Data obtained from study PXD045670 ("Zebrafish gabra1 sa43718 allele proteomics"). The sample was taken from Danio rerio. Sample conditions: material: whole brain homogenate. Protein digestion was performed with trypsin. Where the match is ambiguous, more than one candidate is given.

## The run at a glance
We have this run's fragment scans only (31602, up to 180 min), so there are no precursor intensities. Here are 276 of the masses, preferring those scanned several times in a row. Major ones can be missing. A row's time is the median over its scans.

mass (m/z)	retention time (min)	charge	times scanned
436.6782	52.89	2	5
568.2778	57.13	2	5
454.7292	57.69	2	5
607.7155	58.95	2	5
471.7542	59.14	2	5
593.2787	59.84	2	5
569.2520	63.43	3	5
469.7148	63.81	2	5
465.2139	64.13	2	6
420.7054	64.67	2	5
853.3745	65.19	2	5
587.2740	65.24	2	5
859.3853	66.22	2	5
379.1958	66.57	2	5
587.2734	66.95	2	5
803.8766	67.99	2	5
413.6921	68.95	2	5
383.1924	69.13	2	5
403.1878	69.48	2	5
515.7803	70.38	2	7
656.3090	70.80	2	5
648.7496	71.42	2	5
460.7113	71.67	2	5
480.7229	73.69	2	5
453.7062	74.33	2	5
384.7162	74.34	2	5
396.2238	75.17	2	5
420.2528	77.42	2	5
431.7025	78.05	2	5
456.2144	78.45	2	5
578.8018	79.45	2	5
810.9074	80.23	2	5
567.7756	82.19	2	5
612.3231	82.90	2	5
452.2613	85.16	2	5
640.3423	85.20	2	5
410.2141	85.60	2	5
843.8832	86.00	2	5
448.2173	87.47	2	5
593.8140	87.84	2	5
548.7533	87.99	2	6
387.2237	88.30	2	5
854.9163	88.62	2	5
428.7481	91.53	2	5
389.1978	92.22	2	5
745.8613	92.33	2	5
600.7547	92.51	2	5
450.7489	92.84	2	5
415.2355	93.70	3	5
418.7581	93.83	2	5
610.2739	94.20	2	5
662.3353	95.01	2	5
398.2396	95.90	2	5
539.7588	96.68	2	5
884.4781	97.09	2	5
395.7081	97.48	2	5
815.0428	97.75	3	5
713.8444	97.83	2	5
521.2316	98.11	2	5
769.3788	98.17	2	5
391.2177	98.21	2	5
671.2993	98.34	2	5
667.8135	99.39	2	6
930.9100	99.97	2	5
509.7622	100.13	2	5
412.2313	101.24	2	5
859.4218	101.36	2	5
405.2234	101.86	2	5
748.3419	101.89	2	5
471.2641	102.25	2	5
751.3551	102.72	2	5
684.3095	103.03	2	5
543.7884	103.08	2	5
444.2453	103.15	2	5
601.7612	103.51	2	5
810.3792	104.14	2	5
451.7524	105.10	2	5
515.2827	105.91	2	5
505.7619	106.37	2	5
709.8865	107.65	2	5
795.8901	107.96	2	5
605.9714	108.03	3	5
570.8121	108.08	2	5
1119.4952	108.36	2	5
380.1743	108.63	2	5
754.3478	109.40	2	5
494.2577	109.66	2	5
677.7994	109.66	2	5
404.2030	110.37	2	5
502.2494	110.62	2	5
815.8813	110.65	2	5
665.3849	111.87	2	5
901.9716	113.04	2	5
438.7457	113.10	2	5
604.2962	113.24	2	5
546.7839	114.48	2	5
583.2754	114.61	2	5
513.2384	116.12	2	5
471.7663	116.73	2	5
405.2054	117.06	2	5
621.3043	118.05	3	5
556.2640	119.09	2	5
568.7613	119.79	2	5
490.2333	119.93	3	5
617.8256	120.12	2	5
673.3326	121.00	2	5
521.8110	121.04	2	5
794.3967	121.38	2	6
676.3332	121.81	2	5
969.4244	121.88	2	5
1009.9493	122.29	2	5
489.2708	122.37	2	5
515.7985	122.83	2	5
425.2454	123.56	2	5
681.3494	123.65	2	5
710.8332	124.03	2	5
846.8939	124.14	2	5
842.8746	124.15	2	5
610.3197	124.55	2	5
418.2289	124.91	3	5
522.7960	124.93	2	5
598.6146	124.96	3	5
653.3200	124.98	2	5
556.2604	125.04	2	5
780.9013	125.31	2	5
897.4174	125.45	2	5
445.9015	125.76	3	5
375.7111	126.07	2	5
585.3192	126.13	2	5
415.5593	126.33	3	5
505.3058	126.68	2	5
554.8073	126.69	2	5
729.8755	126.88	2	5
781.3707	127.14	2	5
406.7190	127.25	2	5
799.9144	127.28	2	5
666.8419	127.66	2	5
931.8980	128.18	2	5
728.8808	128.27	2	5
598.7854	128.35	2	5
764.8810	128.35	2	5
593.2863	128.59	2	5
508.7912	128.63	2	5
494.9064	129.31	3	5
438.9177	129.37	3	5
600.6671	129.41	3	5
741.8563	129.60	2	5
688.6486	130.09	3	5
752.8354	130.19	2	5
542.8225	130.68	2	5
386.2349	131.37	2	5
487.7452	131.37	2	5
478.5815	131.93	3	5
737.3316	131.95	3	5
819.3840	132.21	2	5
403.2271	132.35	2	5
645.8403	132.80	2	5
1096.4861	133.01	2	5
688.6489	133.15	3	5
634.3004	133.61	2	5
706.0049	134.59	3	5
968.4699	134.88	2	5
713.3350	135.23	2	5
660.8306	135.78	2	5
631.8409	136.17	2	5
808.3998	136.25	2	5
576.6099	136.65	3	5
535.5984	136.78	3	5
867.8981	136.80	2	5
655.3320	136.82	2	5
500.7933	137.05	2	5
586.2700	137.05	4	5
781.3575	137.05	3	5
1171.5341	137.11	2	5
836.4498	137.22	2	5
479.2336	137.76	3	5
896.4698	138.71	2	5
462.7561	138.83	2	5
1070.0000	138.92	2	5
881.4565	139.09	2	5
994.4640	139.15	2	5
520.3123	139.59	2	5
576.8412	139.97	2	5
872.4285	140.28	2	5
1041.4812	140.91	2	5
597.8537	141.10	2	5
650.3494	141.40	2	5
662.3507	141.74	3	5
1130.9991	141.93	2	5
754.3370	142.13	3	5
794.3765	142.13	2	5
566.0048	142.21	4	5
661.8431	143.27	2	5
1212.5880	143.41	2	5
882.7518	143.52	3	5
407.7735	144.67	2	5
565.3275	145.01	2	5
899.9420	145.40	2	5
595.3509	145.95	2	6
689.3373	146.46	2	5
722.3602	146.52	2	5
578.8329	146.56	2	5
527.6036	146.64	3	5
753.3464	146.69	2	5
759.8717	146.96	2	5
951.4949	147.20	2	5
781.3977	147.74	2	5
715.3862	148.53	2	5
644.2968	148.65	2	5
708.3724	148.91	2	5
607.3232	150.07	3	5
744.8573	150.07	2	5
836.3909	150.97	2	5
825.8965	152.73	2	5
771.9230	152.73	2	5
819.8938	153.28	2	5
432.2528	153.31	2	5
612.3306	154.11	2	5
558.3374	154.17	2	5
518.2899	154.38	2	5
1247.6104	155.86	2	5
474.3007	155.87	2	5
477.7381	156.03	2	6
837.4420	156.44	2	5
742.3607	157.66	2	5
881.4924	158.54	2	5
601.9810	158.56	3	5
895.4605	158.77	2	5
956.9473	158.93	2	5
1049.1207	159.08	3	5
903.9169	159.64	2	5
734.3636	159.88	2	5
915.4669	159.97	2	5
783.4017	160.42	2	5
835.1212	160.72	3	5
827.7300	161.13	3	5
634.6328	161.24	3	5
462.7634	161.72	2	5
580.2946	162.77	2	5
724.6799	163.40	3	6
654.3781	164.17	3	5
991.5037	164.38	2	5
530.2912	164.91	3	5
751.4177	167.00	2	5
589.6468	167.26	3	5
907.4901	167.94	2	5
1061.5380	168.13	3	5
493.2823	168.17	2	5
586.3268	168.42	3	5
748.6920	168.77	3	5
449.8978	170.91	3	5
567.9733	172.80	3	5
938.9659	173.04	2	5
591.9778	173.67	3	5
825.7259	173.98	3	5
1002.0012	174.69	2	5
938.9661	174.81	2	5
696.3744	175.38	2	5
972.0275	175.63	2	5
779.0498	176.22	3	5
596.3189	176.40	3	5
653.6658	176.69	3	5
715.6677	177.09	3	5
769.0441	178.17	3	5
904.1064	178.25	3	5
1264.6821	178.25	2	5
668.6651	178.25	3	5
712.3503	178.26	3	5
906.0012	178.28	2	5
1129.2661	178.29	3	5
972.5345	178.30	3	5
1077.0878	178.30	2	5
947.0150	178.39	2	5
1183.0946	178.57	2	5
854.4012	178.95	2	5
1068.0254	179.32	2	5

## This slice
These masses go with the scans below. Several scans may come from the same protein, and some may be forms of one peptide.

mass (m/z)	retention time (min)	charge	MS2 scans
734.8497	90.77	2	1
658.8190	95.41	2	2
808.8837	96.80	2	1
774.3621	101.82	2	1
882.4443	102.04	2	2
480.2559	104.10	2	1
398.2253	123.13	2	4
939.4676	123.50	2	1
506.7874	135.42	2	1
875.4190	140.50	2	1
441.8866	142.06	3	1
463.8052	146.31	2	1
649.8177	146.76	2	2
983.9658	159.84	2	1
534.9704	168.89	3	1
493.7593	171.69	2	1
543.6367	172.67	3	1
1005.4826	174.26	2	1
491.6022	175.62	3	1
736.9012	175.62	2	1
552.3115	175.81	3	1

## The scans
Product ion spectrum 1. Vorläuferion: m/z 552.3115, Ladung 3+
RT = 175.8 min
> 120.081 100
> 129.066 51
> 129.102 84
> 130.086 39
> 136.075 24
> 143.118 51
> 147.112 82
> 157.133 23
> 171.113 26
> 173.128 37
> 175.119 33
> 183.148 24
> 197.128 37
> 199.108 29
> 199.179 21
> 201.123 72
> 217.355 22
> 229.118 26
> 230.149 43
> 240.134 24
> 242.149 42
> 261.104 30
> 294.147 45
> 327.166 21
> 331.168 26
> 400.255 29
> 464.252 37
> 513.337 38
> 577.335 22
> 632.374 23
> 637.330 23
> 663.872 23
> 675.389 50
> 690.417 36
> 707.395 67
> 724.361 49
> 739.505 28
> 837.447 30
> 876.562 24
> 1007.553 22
Ion assignments:
y1 +K: 147.112
y2 +M[Oxidation]: 294.147
y4 +GL: 464.252
y5 +L: 577.335
y6 +I: 690.417
y12^2: 663.872
y13^2 +S: 707.395
b2 +GA: 129.066
b3 +L: 242.149
y1-H2O: 129.102
y1-NH3: 130.086
y2-CH4SO: 230.149
y4-CH4SO: 400.255
y5-CH4SO: 513.337
y7-CH4SO: 739.505
y8-CH4SO: 876.562
y13-CH4SO^2: 675.389
Peptide: GALSGSLEHLILGLM[Oxidation]K
Chance of being right: 99%

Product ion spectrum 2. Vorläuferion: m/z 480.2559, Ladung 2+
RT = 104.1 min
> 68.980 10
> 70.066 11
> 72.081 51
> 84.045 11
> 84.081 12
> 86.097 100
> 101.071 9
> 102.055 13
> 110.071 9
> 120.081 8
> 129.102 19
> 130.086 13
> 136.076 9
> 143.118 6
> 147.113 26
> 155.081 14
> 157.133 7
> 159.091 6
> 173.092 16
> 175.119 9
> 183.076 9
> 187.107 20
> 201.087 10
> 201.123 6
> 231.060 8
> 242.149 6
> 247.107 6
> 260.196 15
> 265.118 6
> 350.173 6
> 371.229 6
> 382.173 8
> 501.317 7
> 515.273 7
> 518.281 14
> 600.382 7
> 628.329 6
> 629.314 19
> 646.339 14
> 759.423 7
Ion assignments:
y1 +K: 147.113
y2 +I: 260.196
y4 +EE: 518.281
y5 +Q: 646.339
y6 +L: 759.423
b2 +EA: 201.087
y1-H2O: 129.102
y1-NH3: 130.086
y3-H2O: 371.229
y5-H2O: 628.329
y5-NH3: 629.314
b2-H2O: 183.076
a1: 102.055
a2: 173.092
int LQ: 242.149
Imm-E-H2O: 84.045
Imm-K-NH3: 84.081
Imm-L/I: 86.097
Imm-Q: 101.071
Peptide: EALQEEIK
Chance of being right: 65%
Could also be: EALQEELK 30%

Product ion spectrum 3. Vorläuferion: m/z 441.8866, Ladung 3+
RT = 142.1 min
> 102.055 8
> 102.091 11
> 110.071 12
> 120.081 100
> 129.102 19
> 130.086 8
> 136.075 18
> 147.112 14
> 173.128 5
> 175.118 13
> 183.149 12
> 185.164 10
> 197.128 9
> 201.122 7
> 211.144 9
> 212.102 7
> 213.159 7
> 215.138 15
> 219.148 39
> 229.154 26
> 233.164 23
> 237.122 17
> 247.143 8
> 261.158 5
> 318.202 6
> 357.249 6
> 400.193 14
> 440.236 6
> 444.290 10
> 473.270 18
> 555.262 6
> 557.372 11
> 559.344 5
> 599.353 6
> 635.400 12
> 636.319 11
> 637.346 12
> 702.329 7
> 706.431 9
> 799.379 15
Ion assignments:
y1 +R: 175.118
y3 +QH: 440.236
y4 +D: 555.262
y5 +F: 702.329
y6 +P: 799.379
y6^2: 400.193
b2 +FI: 261.158
a2: 233.164
Imm-H: 110.071
Imm-F: 120.081
Imm-Y: 136.075
Peptide: FITYPFDQHR
Chance of being right: 99%

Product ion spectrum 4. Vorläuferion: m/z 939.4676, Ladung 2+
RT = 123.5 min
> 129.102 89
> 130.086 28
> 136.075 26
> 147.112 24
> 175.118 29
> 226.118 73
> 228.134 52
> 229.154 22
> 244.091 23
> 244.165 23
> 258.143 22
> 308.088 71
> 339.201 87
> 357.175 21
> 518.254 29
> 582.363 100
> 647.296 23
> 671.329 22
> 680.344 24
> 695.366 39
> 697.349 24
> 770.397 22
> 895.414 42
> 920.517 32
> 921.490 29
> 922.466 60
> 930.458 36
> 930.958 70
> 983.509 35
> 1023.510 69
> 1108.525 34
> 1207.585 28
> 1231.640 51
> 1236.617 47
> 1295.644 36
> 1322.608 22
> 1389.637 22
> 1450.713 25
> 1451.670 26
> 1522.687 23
Ion assignments:
y1 +K: 147.112
y4 +DQQ: 518.254
y5 +E: 647.296
y7 +TF: 895.414
y9 +NV: 1108.525
y10 +V: 1207.585
y11 +D: 1322.608
y12 +E: 1451.670
y13 +A: 1522.687
b7: 671.329
b8 +V: 770.397
b10 +NV: 983.509
b12 +TF: 1231.640
y1-H2O: 129.102
y1-NH3: 130.086
y2-NH3: 258.143
b4-NH3: 339.201
precursor-H2O^2: 930.458
precursor-NH3^2: 930.958
int GVA: 228.134
Peptide: KGVAAEDVNVTFEDQQK
Chance of being right: 99%

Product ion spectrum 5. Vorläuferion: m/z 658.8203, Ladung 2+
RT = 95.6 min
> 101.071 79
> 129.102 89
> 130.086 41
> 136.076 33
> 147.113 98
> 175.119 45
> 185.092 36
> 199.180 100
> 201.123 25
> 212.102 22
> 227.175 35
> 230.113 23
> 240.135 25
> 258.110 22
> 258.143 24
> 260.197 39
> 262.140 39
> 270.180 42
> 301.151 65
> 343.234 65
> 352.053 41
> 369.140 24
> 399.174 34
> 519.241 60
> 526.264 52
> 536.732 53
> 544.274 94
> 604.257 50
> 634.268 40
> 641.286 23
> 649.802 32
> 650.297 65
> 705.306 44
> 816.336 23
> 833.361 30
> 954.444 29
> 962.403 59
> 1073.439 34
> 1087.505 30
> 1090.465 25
Ion assignments:
y1 +K: 147.113
y2 +D: 262.140
y5 +GAE: 519.241
y6 +D: 634.268
y7 +A: 705.306
y8 +Q: 833.361
y9 +E: 962.403
y10 +Q: 1090.465
b2 +LL: 227.175
y1-H2O: 129.102
y1-NH3: 130.086
y8-NH3: 816.336
y10-NH3: 1073.439
y10-H2O^2: 536.732
a2: 199.180
int QE-CO: 230.113
int QE: 258.110
Imm-Q: 101.071
Peptide: LLQEQADGAEDK
Chance of being right: 99%

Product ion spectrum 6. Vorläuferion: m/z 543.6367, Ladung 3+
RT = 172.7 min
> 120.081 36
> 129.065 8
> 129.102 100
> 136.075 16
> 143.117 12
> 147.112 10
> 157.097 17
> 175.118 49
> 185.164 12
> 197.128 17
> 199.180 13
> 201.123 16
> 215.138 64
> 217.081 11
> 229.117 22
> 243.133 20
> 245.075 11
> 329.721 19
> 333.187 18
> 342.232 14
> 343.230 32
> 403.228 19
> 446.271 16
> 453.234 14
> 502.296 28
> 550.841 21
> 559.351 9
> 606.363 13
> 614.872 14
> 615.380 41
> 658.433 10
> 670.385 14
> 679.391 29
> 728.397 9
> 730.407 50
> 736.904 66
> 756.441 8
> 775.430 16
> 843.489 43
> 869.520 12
Ion assignments:
y1 +R: 175.118
y5: 658.433
y5^2: 329.721
y9^2: 550.841
y10^2 +Q: 614.872
y11^2 +E: 679.391
y12^2 +D: 736.904
b2 +GV: 157.097
y6-NH3: 756.441
y7-NH3: 869.520
y10-NH3^2: 606.363
y11-H2O^2: 670.385
y12-NH3^2: 728.397
a2: 129.102
int TI-H2O: 197.128
int ID-CO: 201.123
int TI: 215.138
int DE-CO: 217.081
int ID: 229.117
int DE: 245.075
Peptide: GVDEQTIIDILTRR
Chance of being right: 90%

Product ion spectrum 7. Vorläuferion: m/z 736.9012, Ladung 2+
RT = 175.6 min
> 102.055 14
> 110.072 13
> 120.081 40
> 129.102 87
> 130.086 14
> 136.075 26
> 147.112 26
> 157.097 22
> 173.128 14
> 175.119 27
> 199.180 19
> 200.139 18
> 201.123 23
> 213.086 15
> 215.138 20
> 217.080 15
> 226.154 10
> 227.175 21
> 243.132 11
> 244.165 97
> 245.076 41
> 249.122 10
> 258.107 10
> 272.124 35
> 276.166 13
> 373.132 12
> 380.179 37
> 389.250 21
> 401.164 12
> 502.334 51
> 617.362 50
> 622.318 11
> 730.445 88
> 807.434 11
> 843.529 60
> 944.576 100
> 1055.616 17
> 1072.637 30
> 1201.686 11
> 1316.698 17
Relative to scan 6, this peptide measures about 156.10 Da lighter. The peaks in common include that scan's b2 and y1. Moved by the same mass: that scan's y5 to 502.334 (y4 here).
Ion assignments:
y1 +R: 175.119
y2 +T: 276.166
y3 +L: 389.250
y4 +I: 502.334
y5 +D: 617.362
y6 +I: 730.445
y7 +I: 843.529
y8 +T: 944.576
y9 +Q: 1072.637
y10 +E: 1201.686
y11 +D: 1316.698
b2 +GV: 157.097
b3 +D: 272.124
b4 +E: 401.164
y9-NH3: 1055.616
a2: 129.102
int II-CO: 199.180
int TI: 215.138
int DE-CO: 217.080
int II: 227.175
int DE: 245.076
int EQ: 258.107
int DEQ: 373.132
Imm-E: 102.055
Peptide: GVDEQTIIDILTR
Chance of being right: 99%

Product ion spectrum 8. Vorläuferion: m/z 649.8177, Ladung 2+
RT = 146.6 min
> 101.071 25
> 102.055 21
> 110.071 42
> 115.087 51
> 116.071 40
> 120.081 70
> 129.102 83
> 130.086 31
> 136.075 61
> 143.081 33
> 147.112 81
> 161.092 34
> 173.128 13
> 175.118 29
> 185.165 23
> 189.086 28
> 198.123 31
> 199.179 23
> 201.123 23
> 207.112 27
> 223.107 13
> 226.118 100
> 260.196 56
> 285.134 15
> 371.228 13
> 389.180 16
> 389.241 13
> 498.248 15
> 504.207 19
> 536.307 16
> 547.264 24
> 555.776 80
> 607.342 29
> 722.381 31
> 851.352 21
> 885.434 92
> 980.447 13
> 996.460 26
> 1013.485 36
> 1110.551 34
Ion assignments:
y1 +K: 147.112
y2 +L: 260.196
y3 +E: 389.241
y4 +F: 536.307
y5 +A: 607.342
y7 +YD: 885.434
y8 +Q: 1013.485
y9 +P: 1110.551
y9^2: 555.776
b2 +ST: 189.086
y1-H2O: 129.102
y1-NH3: 130.086
y3-H2O: 371.228
y8-NH3: 996.460
y8-H2O^2: 498.248
y9-NH3^2: 547.264
a2: 161.092
int PQ-CO: 198.123
int PQ: 226.118
int PQY: 389.180
int PQYD: 504.207
Imm-Q: 101.071
Imm-E: 102.055
Imm-F: 120.081
Imm-Y: 136.075
Peptide: STPQYDAFELK
Chance of being right: 99%

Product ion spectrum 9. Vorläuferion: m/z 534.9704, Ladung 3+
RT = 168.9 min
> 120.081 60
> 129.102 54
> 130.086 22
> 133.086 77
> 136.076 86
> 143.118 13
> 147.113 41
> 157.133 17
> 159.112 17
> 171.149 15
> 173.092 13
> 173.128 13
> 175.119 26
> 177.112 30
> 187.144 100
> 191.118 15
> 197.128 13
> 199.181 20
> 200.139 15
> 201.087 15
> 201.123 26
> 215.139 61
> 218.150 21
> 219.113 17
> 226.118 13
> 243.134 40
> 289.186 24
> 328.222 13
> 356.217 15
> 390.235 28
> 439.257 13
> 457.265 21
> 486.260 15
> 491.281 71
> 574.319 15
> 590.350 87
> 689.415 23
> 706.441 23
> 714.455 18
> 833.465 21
Ion assignments:
y1 +K: 147.113
y2 +A: 218.150
y3 +A: 289.186
y4 +T: 390.235
y5 +T: 491.281
y6 +V: 590.350
y7 +V: 689.415
y9 +GS: 833.465
b2 +TL: 215.139
b3 +L: 328.222
b4 +E: 457.265
y1-H2O: 129.102
y1-NH3: 130.086
y2-H2O: 200.139
y2-NH3: 201.123
b2-H2O: 197.128
b4-H2O: 439.257
a2: 187.144
int TA: 173.092
int AE: 201.087
int LE: 243.134
int LLE: 356.217
Peptide: TLLELAEGSVVTTAAK
Chance of being right: 99%

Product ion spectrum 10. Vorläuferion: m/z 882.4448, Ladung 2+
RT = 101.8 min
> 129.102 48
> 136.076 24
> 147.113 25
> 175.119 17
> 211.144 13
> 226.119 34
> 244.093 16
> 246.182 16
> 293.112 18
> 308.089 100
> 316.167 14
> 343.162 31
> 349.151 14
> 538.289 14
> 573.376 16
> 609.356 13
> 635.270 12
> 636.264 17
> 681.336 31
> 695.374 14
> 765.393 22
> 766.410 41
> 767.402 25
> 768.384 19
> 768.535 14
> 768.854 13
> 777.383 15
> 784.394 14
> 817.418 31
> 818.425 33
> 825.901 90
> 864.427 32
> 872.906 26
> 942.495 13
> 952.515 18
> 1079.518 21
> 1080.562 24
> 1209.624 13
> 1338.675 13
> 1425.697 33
Ion assignments:
y1 +K: 147.113
y5: 573.376
y8 +SYE: 952.515
y10 +GA: 1080.562
y11 +E: 1209.624
y12 +E: 1338.675
y13 +S: 1425.697
y14^2 +Q: 777.383
y15^2 +P: 825.901
b2 +IP: 211.144
y1-H2O: 129.102
y14-H2O^2: 768.384
y14-NH3^2: 768.854
Imm-Y: 136.076
Peptide: IPQSEEGASYEGIQKK
Chance of being right: 99%

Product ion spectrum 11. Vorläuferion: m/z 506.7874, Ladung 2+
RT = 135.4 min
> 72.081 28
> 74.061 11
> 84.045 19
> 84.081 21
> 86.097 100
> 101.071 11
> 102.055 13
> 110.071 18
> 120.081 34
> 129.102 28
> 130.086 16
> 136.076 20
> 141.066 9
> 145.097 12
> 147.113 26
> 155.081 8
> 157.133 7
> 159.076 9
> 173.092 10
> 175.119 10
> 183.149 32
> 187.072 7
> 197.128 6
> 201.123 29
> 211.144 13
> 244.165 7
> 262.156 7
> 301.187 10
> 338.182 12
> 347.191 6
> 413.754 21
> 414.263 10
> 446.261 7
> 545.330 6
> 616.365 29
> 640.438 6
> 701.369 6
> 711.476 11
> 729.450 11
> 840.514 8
Ion assignments:
y1 +K: 147.113
y3 +AE: 347.191
y4 +V: 446.261
y5 +V: 545.330
y6 +A: 616.365
y7 +L: 729.450
y8^2 +P: 413.754
b2 +AD: 187.072
y1-H2O: 129.102
y1-NH3: 130.086
a2: 159.076
int PL-CO: 183.149
int PL: 211.144
Imm-V: 72.081
Imm-E-H2O: 84.045
Imm-K-NH3: 84.081
Imm-L/I: 86.097
Imm-E: 102.055
Peptide: ADPLAVVAEK
Chance of being right: 99%

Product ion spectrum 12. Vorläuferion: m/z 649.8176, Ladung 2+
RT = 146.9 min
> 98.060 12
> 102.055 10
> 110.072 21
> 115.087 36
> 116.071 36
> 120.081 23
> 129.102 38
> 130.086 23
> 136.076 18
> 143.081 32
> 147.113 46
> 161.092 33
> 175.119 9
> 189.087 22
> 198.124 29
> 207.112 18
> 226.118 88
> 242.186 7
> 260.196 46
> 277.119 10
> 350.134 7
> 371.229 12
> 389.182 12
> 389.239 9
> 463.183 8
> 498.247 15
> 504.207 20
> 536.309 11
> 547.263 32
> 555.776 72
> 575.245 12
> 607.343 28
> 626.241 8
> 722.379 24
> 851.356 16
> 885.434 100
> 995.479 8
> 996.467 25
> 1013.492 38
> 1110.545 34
Same precursor as scan 8 and at about the same time. Recurring here: scan 8's y2, y3, y4, y5, y7, y8, y9 and y9^2.
Ion assignments:
y1 +K: 147.113
y2 +L: 260.196
y3 +E: 389.239
y4 +F: 536.309
y5 +A: 607.343
y7 +YD: 885.434
y8 +Q: 1013.492
y9 +P: 1110.545
y9^2: 555.776
b2 +ST: 189.087
y1-H2O: 129.102
y1-NH3: 130.086
y2-H2O: 242.186
y3-H2O: 371.229
y8-H2O: 995.479
y8-NH3: 996.467
y8-H2O^2: 498.247
y9-NH3^2: 547.263
a2: 161.092
int PQ-CO: 198.124
int PQ: 226.118
int FE: 277.119
int YDA: 350.134
int PQY: 389.182
int DAFE: 463.183
int PQYD: 504.207
int PQYDA: 575.245
Imm-E: 102.055
Imm-F: 120.081
Imm-Y: 136.076
Peptide: STPQYDAFELK
Chance of being right: 99%

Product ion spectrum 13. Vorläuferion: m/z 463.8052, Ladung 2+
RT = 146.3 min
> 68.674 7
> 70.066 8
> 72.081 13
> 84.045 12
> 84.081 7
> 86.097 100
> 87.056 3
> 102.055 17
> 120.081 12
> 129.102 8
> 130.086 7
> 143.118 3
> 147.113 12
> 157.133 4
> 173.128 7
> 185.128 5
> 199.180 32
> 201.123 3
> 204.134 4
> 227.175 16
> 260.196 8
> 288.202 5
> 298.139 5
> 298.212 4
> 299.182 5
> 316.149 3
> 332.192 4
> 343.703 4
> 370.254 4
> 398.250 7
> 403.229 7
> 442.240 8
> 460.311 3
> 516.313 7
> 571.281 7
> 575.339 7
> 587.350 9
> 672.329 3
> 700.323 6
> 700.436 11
Ion assignments:
y1 +K: 147.113
y2 +G: 204.134
y3 +Q: 332.192
y4 +A: 403.229
y5 +L: 516.313
y6 +A: 587.350
y7 +L: 700.436
b2 +LL: 227.175
y1-H2O: 129.102
y1-NH3: 130.086
a2: 199.180
int LA-CO: 157.133
int LA: 185.128
int LLA: 298.212
Imm-Q-NH3: 84.045
Imm-K-NH3: 84.081
Imm-L/I: 86.097
Peptide: LLLALAQGK
Chance of being right: 99%

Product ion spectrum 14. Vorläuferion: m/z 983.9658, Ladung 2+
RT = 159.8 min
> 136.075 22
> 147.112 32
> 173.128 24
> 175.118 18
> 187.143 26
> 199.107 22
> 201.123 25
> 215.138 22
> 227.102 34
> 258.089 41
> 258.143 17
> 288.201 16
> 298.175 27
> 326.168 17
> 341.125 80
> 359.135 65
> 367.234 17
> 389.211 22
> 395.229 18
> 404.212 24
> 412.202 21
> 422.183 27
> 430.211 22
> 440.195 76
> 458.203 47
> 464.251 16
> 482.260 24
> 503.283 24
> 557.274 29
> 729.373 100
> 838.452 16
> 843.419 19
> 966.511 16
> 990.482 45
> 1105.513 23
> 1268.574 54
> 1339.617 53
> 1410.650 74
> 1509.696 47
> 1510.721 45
Ion assignments:
y1 +K: 147.112
y4 +DAA: 404.212
y5 +V: 503.283
y7 +PE: 729.373
y8 +N: 843.419
y9 +F: 990.482
y10 +D: 1105.513
y11 +Y: 1268.574
y12 +A: 1339.617
y13 +A: 1410.650
y14 +V: 1509.696
b2 +C[Carbamidomethyl]P: 258.089
b3 +T: 359.135
b4 +V: 458.203
b5 +V: 557.274
y2-NH3: 201.123
b3-H2O: 341.125
b4-H2O: 440.195
a4: 430.211
int PT: 199.107
int PE: 227.102
int PTV: 298.175
int PEV: 326.168
Imm-Y: 136.075
Peptide: C[Carbamidomethyl]PTVVAAYDFNPEVDAAK
Chance of being right: 99%

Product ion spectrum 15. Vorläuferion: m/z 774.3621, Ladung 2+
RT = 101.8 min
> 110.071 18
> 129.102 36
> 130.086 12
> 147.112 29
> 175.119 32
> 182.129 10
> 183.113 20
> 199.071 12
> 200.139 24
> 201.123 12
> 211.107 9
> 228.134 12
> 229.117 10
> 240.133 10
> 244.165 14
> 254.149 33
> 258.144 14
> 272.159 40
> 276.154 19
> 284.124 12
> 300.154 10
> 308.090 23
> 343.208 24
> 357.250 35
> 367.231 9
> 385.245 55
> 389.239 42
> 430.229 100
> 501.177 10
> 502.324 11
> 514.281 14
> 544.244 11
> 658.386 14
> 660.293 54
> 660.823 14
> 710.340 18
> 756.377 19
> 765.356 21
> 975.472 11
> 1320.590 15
Ion assignments:
y1 +K: 147.112
y2 +E: 276.154
y4 +PG: 430.229
y9: 975.472
y12 +ESE: 1320.590
y13^2 +V: 710.340
b2 +QV: 228.134
y1-H2O: 129.102
y1-NH3: 130.086
y2-H2O: 258.144
y10-NH3^2: 544.244
b2-NH3: 211.107
a2: 200.139
precursor-H2O^2: 765.356
int VPG: 254.149
int PGE: 284.124
Peptide: QVESEDTTEVPGEK
Chance of being right: 90%

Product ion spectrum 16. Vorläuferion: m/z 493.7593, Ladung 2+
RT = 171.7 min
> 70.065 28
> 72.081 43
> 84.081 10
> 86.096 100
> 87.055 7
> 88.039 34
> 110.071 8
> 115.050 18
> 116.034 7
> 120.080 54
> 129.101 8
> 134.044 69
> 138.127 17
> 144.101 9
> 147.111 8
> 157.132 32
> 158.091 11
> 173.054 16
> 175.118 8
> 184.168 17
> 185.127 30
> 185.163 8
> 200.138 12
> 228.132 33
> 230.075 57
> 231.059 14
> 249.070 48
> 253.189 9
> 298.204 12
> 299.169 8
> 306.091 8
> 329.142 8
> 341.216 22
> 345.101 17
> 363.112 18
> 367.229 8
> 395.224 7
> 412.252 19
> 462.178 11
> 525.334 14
Ion assignments:
y1 +D: 134.044
y2 +D: 249.070
y3 +G: 306.091
y4 +G: 363.112
y5 +V: 462.178
b2 +AL: 185.127
b4 +LN: 412.252
b5 +L: 525.334
y1-H2O: 116.034
y2-H2O: 231.059
y4-H2O: 345.101
b4-NH3: 395.224
a2: 157.132
int GG: 115.050
int GD: 173.054
int LN-CO: 200.138
int LN: 228.132
int GGD: 230.075
int VGGD: 329.142
int LLN: 341.216
Imm-V: 72.081
Imm-L/I: 86.096
Imm-N: 87.055
Imm-D: 88.039
Peptide: ALLNLVGGDD
Chance of being right: 99%

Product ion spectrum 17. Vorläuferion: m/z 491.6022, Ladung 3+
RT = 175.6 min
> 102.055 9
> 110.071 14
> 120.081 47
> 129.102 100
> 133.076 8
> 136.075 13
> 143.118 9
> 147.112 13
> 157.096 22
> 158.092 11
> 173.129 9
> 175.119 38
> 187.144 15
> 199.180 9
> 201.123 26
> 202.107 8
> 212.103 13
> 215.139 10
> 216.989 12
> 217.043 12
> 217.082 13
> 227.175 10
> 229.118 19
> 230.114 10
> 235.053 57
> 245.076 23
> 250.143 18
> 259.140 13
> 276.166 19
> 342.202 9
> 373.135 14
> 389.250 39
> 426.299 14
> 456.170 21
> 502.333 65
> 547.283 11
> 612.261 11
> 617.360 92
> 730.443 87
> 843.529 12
The same neutral mass as scan 7, at another charge and at about the same time. The peaks in common include that scan's b2, y1, y2, y3, y4, y5, y6 and y7.
Ion assignments:
y1 +R: 175.119
y2 +T: 276.166
y3 +L: 389.250
y4 +I: 502.333
y5 +D: 617.360
y6 +I: 730.443
y7 +I: 843.529
b2 +GV: 157.096
y1-NH3: 158.092
y2-NH3: 259.140
b6-H2O: 612.261
a2: 129.102
int TI-CO: 187.144
int II-CO: 199.180
int ID-CO: 201.123
int QT-H2O: 212.103
int TI: 215.139
int DE-CO: 217.082
int II: 227.175
int ID: 229.118
int QT: 230.114
int DE: 245.076
int IID: 342.202
int DEQ: 373.135
Imm-E: 102.055
Peptide: GVDEQTIIDILTR
Chance of being right: 99%

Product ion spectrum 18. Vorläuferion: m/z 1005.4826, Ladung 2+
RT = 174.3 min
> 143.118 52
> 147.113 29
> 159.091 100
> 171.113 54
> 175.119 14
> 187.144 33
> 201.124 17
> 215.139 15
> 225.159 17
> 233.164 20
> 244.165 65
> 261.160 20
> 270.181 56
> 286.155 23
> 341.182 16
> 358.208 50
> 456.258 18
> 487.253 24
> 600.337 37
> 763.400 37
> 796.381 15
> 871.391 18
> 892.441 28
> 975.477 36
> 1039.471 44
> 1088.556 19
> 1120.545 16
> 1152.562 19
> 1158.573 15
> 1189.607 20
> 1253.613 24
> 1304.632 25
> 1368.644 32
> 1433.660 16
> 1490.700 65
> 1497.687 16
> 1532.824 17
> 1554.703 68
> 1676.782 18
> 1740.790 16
Ion assignments:
y1 +K: 147.113
y2 +P: 244.165
y3 +N: 358.208
y4 +E: 487.253
y5 +L: 600.337
y6 +Y: 763.400
y7 +E: 892.441
y8 +M[Oxidation]: 1039.471
y9 +L: 1152.562
y10 +T: 1253.613
y11 +D: 1368.644
y12 +E: 1497.687
y13 +G: 1554.703
y14 +W: 1740.790
b2 +GI: 171.113
b3 +V: 270.181
b4 +W: 456.258
y3-NH3: 341.182
y8-CH4SO: 975.477
y9-CH4SO: 1088.556
y10-CH4SO: 1189.607
y11-CH4SO: 1304.632
y13-CH4SO: 1490.700
y14-CH4SO: 1676.782
a2: 143.118
int TL-CO: 187.144
int TL: 215.139
int VW: 286.155
Imm-W: 159.091
Peptide: GIVWGEDTLM[Oxidation]EYLENPK
Chance of being right: 99%

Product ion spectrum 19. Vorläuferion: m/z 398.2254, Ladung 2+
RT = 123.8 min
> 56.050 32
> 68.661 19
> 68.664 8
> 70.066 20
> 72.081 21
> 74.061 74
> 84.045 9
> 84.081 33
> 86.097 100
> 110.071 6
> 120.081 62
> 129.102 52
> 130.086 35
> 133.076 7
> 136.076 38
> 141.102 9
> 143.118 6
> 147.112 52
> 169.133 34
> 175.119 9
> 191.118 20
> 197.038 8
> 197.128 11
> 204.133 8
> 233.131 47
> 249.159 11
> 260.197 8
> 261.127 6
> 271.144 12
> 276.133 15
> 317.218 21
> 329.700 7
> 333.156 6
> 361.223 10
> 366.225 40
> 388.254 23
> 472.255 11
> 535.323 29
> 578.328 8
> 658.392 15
Ion assignments:
y1 +K: 147.112
y2 +I: 260.197
y3 +G: 317.218
y4 +A: 388.254
y5 +F: 535.323
b2 +M[Oxidation]I: 261.127
y1-H2O: 129.102
y1-NH3: 130.086
b2-CH4SO: 197.128
b5-CH4SO: 472.255
a2: 233.131
precursor-CH4SO^2: 366.225
int FAG: 276.133
Imm-K-NH3: 84.081
Imm-L/I: 86.097
Imm-F: 120.081
Peptide: M[Oxidation]IFAGIK
Chance of being right: 99%

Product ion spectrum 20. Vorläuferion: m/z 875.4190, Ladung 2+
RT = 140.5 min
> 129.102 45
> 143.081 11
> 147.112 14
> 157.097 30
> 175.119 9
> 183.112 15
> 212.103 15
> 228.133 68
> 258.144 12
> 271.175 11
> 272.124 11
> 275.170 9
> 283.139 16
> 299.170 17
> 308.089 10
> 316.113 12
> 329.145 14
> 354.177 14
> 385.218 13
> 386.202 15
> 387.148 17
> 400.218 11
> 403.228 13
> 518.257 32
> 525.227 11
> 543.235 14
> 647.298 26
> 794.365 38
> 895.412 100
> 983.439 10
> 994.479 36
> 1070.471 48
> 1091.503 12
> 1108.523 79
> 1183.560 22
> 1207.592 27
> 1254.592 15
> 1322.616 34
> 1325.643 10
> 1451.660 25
Compared with scan 4, the neutral mass is about 128.10 Da lighter. Shared peaks include that scan's y1, y4, y5, y7, y9, y10, y11 and y12. Shifted by that mass: that scan's b7 to 543.235 (b6 here).
Ion assignments:
y1 +K: 147.112
y2 +Q: 275.170
y3 +Q: 403.228
y4 +D: 518.257
y5 +E: 647.298
y6 +F: 794.365
y7 +T: 895.412
y8 +V: 994.479
y9 +N: 1108.523
y10 +V: 1207.592
y11 +D: 1322.616
y12 +E: 1451.660
b2 +GV: 157.097
b3 +A: 228.133
b4 +A: 299.170
b6 +ED: 543.235
y2-NH3: 258.144
y3-H2O: 385.218
y3-NH3: 386.202
y9-NH3: 1091.503
b6-H2O: 525.227
a2: 129.102
a4: 271.175
int AA: 143.081
int AAE: 272.124
int AED: 316.113
int DVN: 329.145
int AAED: 387.148
Peptide: GVAAEDVNVTFEDQQK
Chance of being right: 99%
Another precursor seems to contribute: LTPNAAISSDSDIQYR, 2+, precursor 875.93. Ions: y1 175.119, y8 983.439, y9 1070.471, y10 1183.560, y11 1254.592

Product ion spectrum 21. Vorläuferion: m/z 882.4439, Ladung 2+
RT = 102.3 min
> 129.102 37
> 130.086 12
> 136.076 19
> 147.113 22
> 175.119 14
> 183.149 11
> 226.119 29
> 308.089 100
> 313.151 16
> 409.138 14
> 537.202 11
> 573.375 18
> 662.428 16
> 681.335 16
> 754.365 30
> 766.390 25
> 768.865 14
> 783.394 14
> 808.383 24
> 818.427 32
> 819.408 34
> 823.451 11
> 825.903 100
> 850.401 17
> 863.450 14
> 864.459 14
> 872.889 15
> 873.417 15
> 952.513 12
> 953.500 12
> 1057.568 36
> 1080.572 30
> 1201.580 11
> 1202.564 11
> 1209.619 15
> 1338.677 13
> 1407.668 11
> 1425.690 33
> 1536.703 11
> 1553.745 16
The same precursor as scan 10 and at about the same time. Shared peaks include scan 10's y1, y5, y8, y10, y11, y13 and y15^2.
Ion assignments:
y1 +K: 147.113
y5: 573.375
y8 +SYE: 952.513
y10 +GA: 1080.572
y11 +E: 1209.619
y13 +SE: 1425.690
y14 +Q: 1553.745
y15^2 +P: 825.903
y1-H2O: 129.102
y1-NH3: 130.086
y13-H2O: 1407.668
y14-NH3: 1536.703
y14-NH3^2: 768.865
a2: 183.149
int PQS: 313.151
Imm-Y: 136.076
Peptide: IPQSEEGASYEGIQKK
Chance of being right: 99%

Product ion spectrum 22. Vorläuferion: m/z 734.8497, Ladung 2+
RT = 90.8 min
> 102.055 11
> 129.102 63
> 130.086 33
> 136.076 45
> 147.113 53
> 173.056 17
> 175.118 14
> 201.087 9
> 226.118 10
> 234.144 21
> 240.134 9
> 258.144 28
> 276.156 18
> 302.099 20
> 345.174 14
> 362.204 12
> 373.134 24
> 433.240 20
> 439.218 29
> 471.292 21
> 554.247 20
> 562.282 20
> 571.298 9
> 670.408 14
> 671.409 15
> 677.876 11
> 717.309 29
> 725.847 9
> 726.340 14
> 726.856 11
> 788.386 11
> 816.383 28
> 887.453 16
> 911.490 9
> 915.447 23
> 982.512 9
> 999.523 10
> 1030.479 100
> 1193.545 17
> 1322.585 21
Ion assignments:
y1 +K: 147.113
y2 +E: 276.156
y3 +Y: 439.218
y4 +D: 554.247
b6: 717.309
b7 +V: 816.383
b8 +V: 915.447
b9 +D: 1030.479
b10 +Y: 1193.545
b11 +E: 1322.585
y1-H2O: 129.102
y1-NH3: 130.086
y2-H2O: 258.144
a7: 788.386
a8: 887.453
precursor-H2O^2: 725.847
precursor-NH3^2: 726.340
Imm-E: 102.055
Imm-Y: 136.076
Peptide: REEQSSVVDYEK
Chance of being right: 99%

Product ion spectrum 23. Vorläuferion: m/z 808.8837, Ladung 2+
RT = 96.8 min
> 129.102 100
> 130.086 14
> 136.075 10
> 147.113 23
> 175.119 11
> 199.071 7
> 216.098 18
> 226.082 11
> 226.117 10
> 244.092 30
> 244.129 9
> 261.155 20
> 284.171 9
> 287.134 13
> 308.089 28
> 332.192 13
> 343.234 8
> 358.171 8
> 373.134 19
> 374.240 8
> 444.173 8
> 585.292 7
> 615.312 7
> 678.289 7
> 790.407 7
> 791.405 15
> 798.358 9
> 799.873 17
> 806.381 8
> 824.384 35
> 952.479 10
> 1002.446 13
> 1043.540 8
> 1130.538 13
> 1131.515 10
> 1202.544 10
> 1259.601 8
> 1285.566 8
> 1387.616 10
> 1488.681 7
Ion assignments:
y1 +K: 147.113
y2 +N: 261.155
y3 +A: 332.192
y7: 798.358
y9 +GF: 1002.446
y10 +E: 1131.515
y11 +A: 1202.544
y13 +GQ: 1387.616
y14 +T: 1488.681
b6: 615.312
b12: 1285.566
y1-H2O: 129.102
y1-NH3: 130.086
y2-NH3: 244.129
precursor-H2O^2: 799.873
int TGQ: 287.134
int TGQA: 358.171
Imm-Y: 136.075
Peptide: KTGQAEGFSYTDANK
Chance of being right: 99%
Another precursor seems to contribute: NEEADQEIKQDGIKPEENAHK, 3+, precursor 808.05. Ions: b2 244.092, y2 284.171, b3 373.134, b4 444.173, y7 824.384, y8 952.479

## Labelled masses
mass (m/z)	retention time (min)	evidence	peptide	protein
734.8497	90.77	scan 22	REEQSSVVDYEK	anxa2b
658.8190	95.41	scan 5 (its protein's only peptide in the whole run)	LLQEQADGAEDK	tpm1 (rests on one peptide)
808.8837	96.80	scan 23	KTGQAEGFSYTDANK	cyc
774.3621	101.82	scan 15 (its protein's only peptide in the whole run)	QVESEDTTEVPGEK	ncaph (rests on one peptide)
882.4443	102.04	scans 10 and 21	IPQSEEGASYEGIQKK	aldh1l2
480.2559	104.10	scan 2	EALQEEIK (I or L uncertain)	pfdn4
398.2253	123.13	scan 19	M[Oxidation]IFAGIK	cyc
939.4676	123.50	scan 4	KGVAAEDVNVTFEDQQK	pfdn4
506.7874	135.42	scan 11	ADPLAVVAEK	aldh1l2
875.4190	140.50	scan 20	GVAAEDVNVTFEDQQK	pfdn4
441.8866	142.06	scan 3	FITYPFDQHR	paf1
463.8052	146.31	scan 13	LLLALAQGK	anxa2b
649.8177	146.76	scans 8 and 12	STPQYDAFELK	anxa2b
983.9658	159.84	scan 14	C[Carbamidomethyl]PTVVAAYDFNPEVDAAK	anxa2b
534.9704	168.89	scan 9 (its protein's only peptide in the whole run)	TLLELAEGSVVTTAAK	tgfbi (rests on one peptide)
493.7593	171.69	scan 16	ALLNLVGGDD	anxa2b
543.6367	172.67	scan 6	GVDEQTIIDILTRR	anxa2b
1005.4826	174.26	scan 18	GIVWGEDTLM[Oxidation]EYLENPK	cyc
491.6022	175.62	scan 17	GVDEQTIIDILTR	anxa2b
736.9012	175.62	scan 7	GVDEQTIIDILTR	anxa2b
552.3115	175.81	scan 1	GALSGSLEHLILGLM[Oxidation]K	anxa2b

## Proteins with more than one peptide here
- Scans 1, 6, 7, 8, 12, 13, 14, 16, 17 and 22: 8 peptides of Annexin (anxa2b, A8E5G1). These scans cover residues 23-40, 49-62, 88-114, 169-189 and 329-338 of its 338 residues.
- Scans 2, 4 and 20: 3 peptides of Prefoldin subunit 4 (pfdn4, F1R0Z8). These scans cover residues 7-23 and 93-100 of its 135 residues.
- Scans 10, 11 and 21: 2 peptides of 10-formyltetrahydrofolate dehydrogenase (aldh1l2, A0A8M1RK21). These scans cover residues 61-70 and 213-228 of its 923 residues.
- Scans 18, 19 and 23: 3 peptides of Cytochrome c (cyc, Q6IQM2). These scans cover residues 40-54, 57-73 and 81-87 of its 104 residues.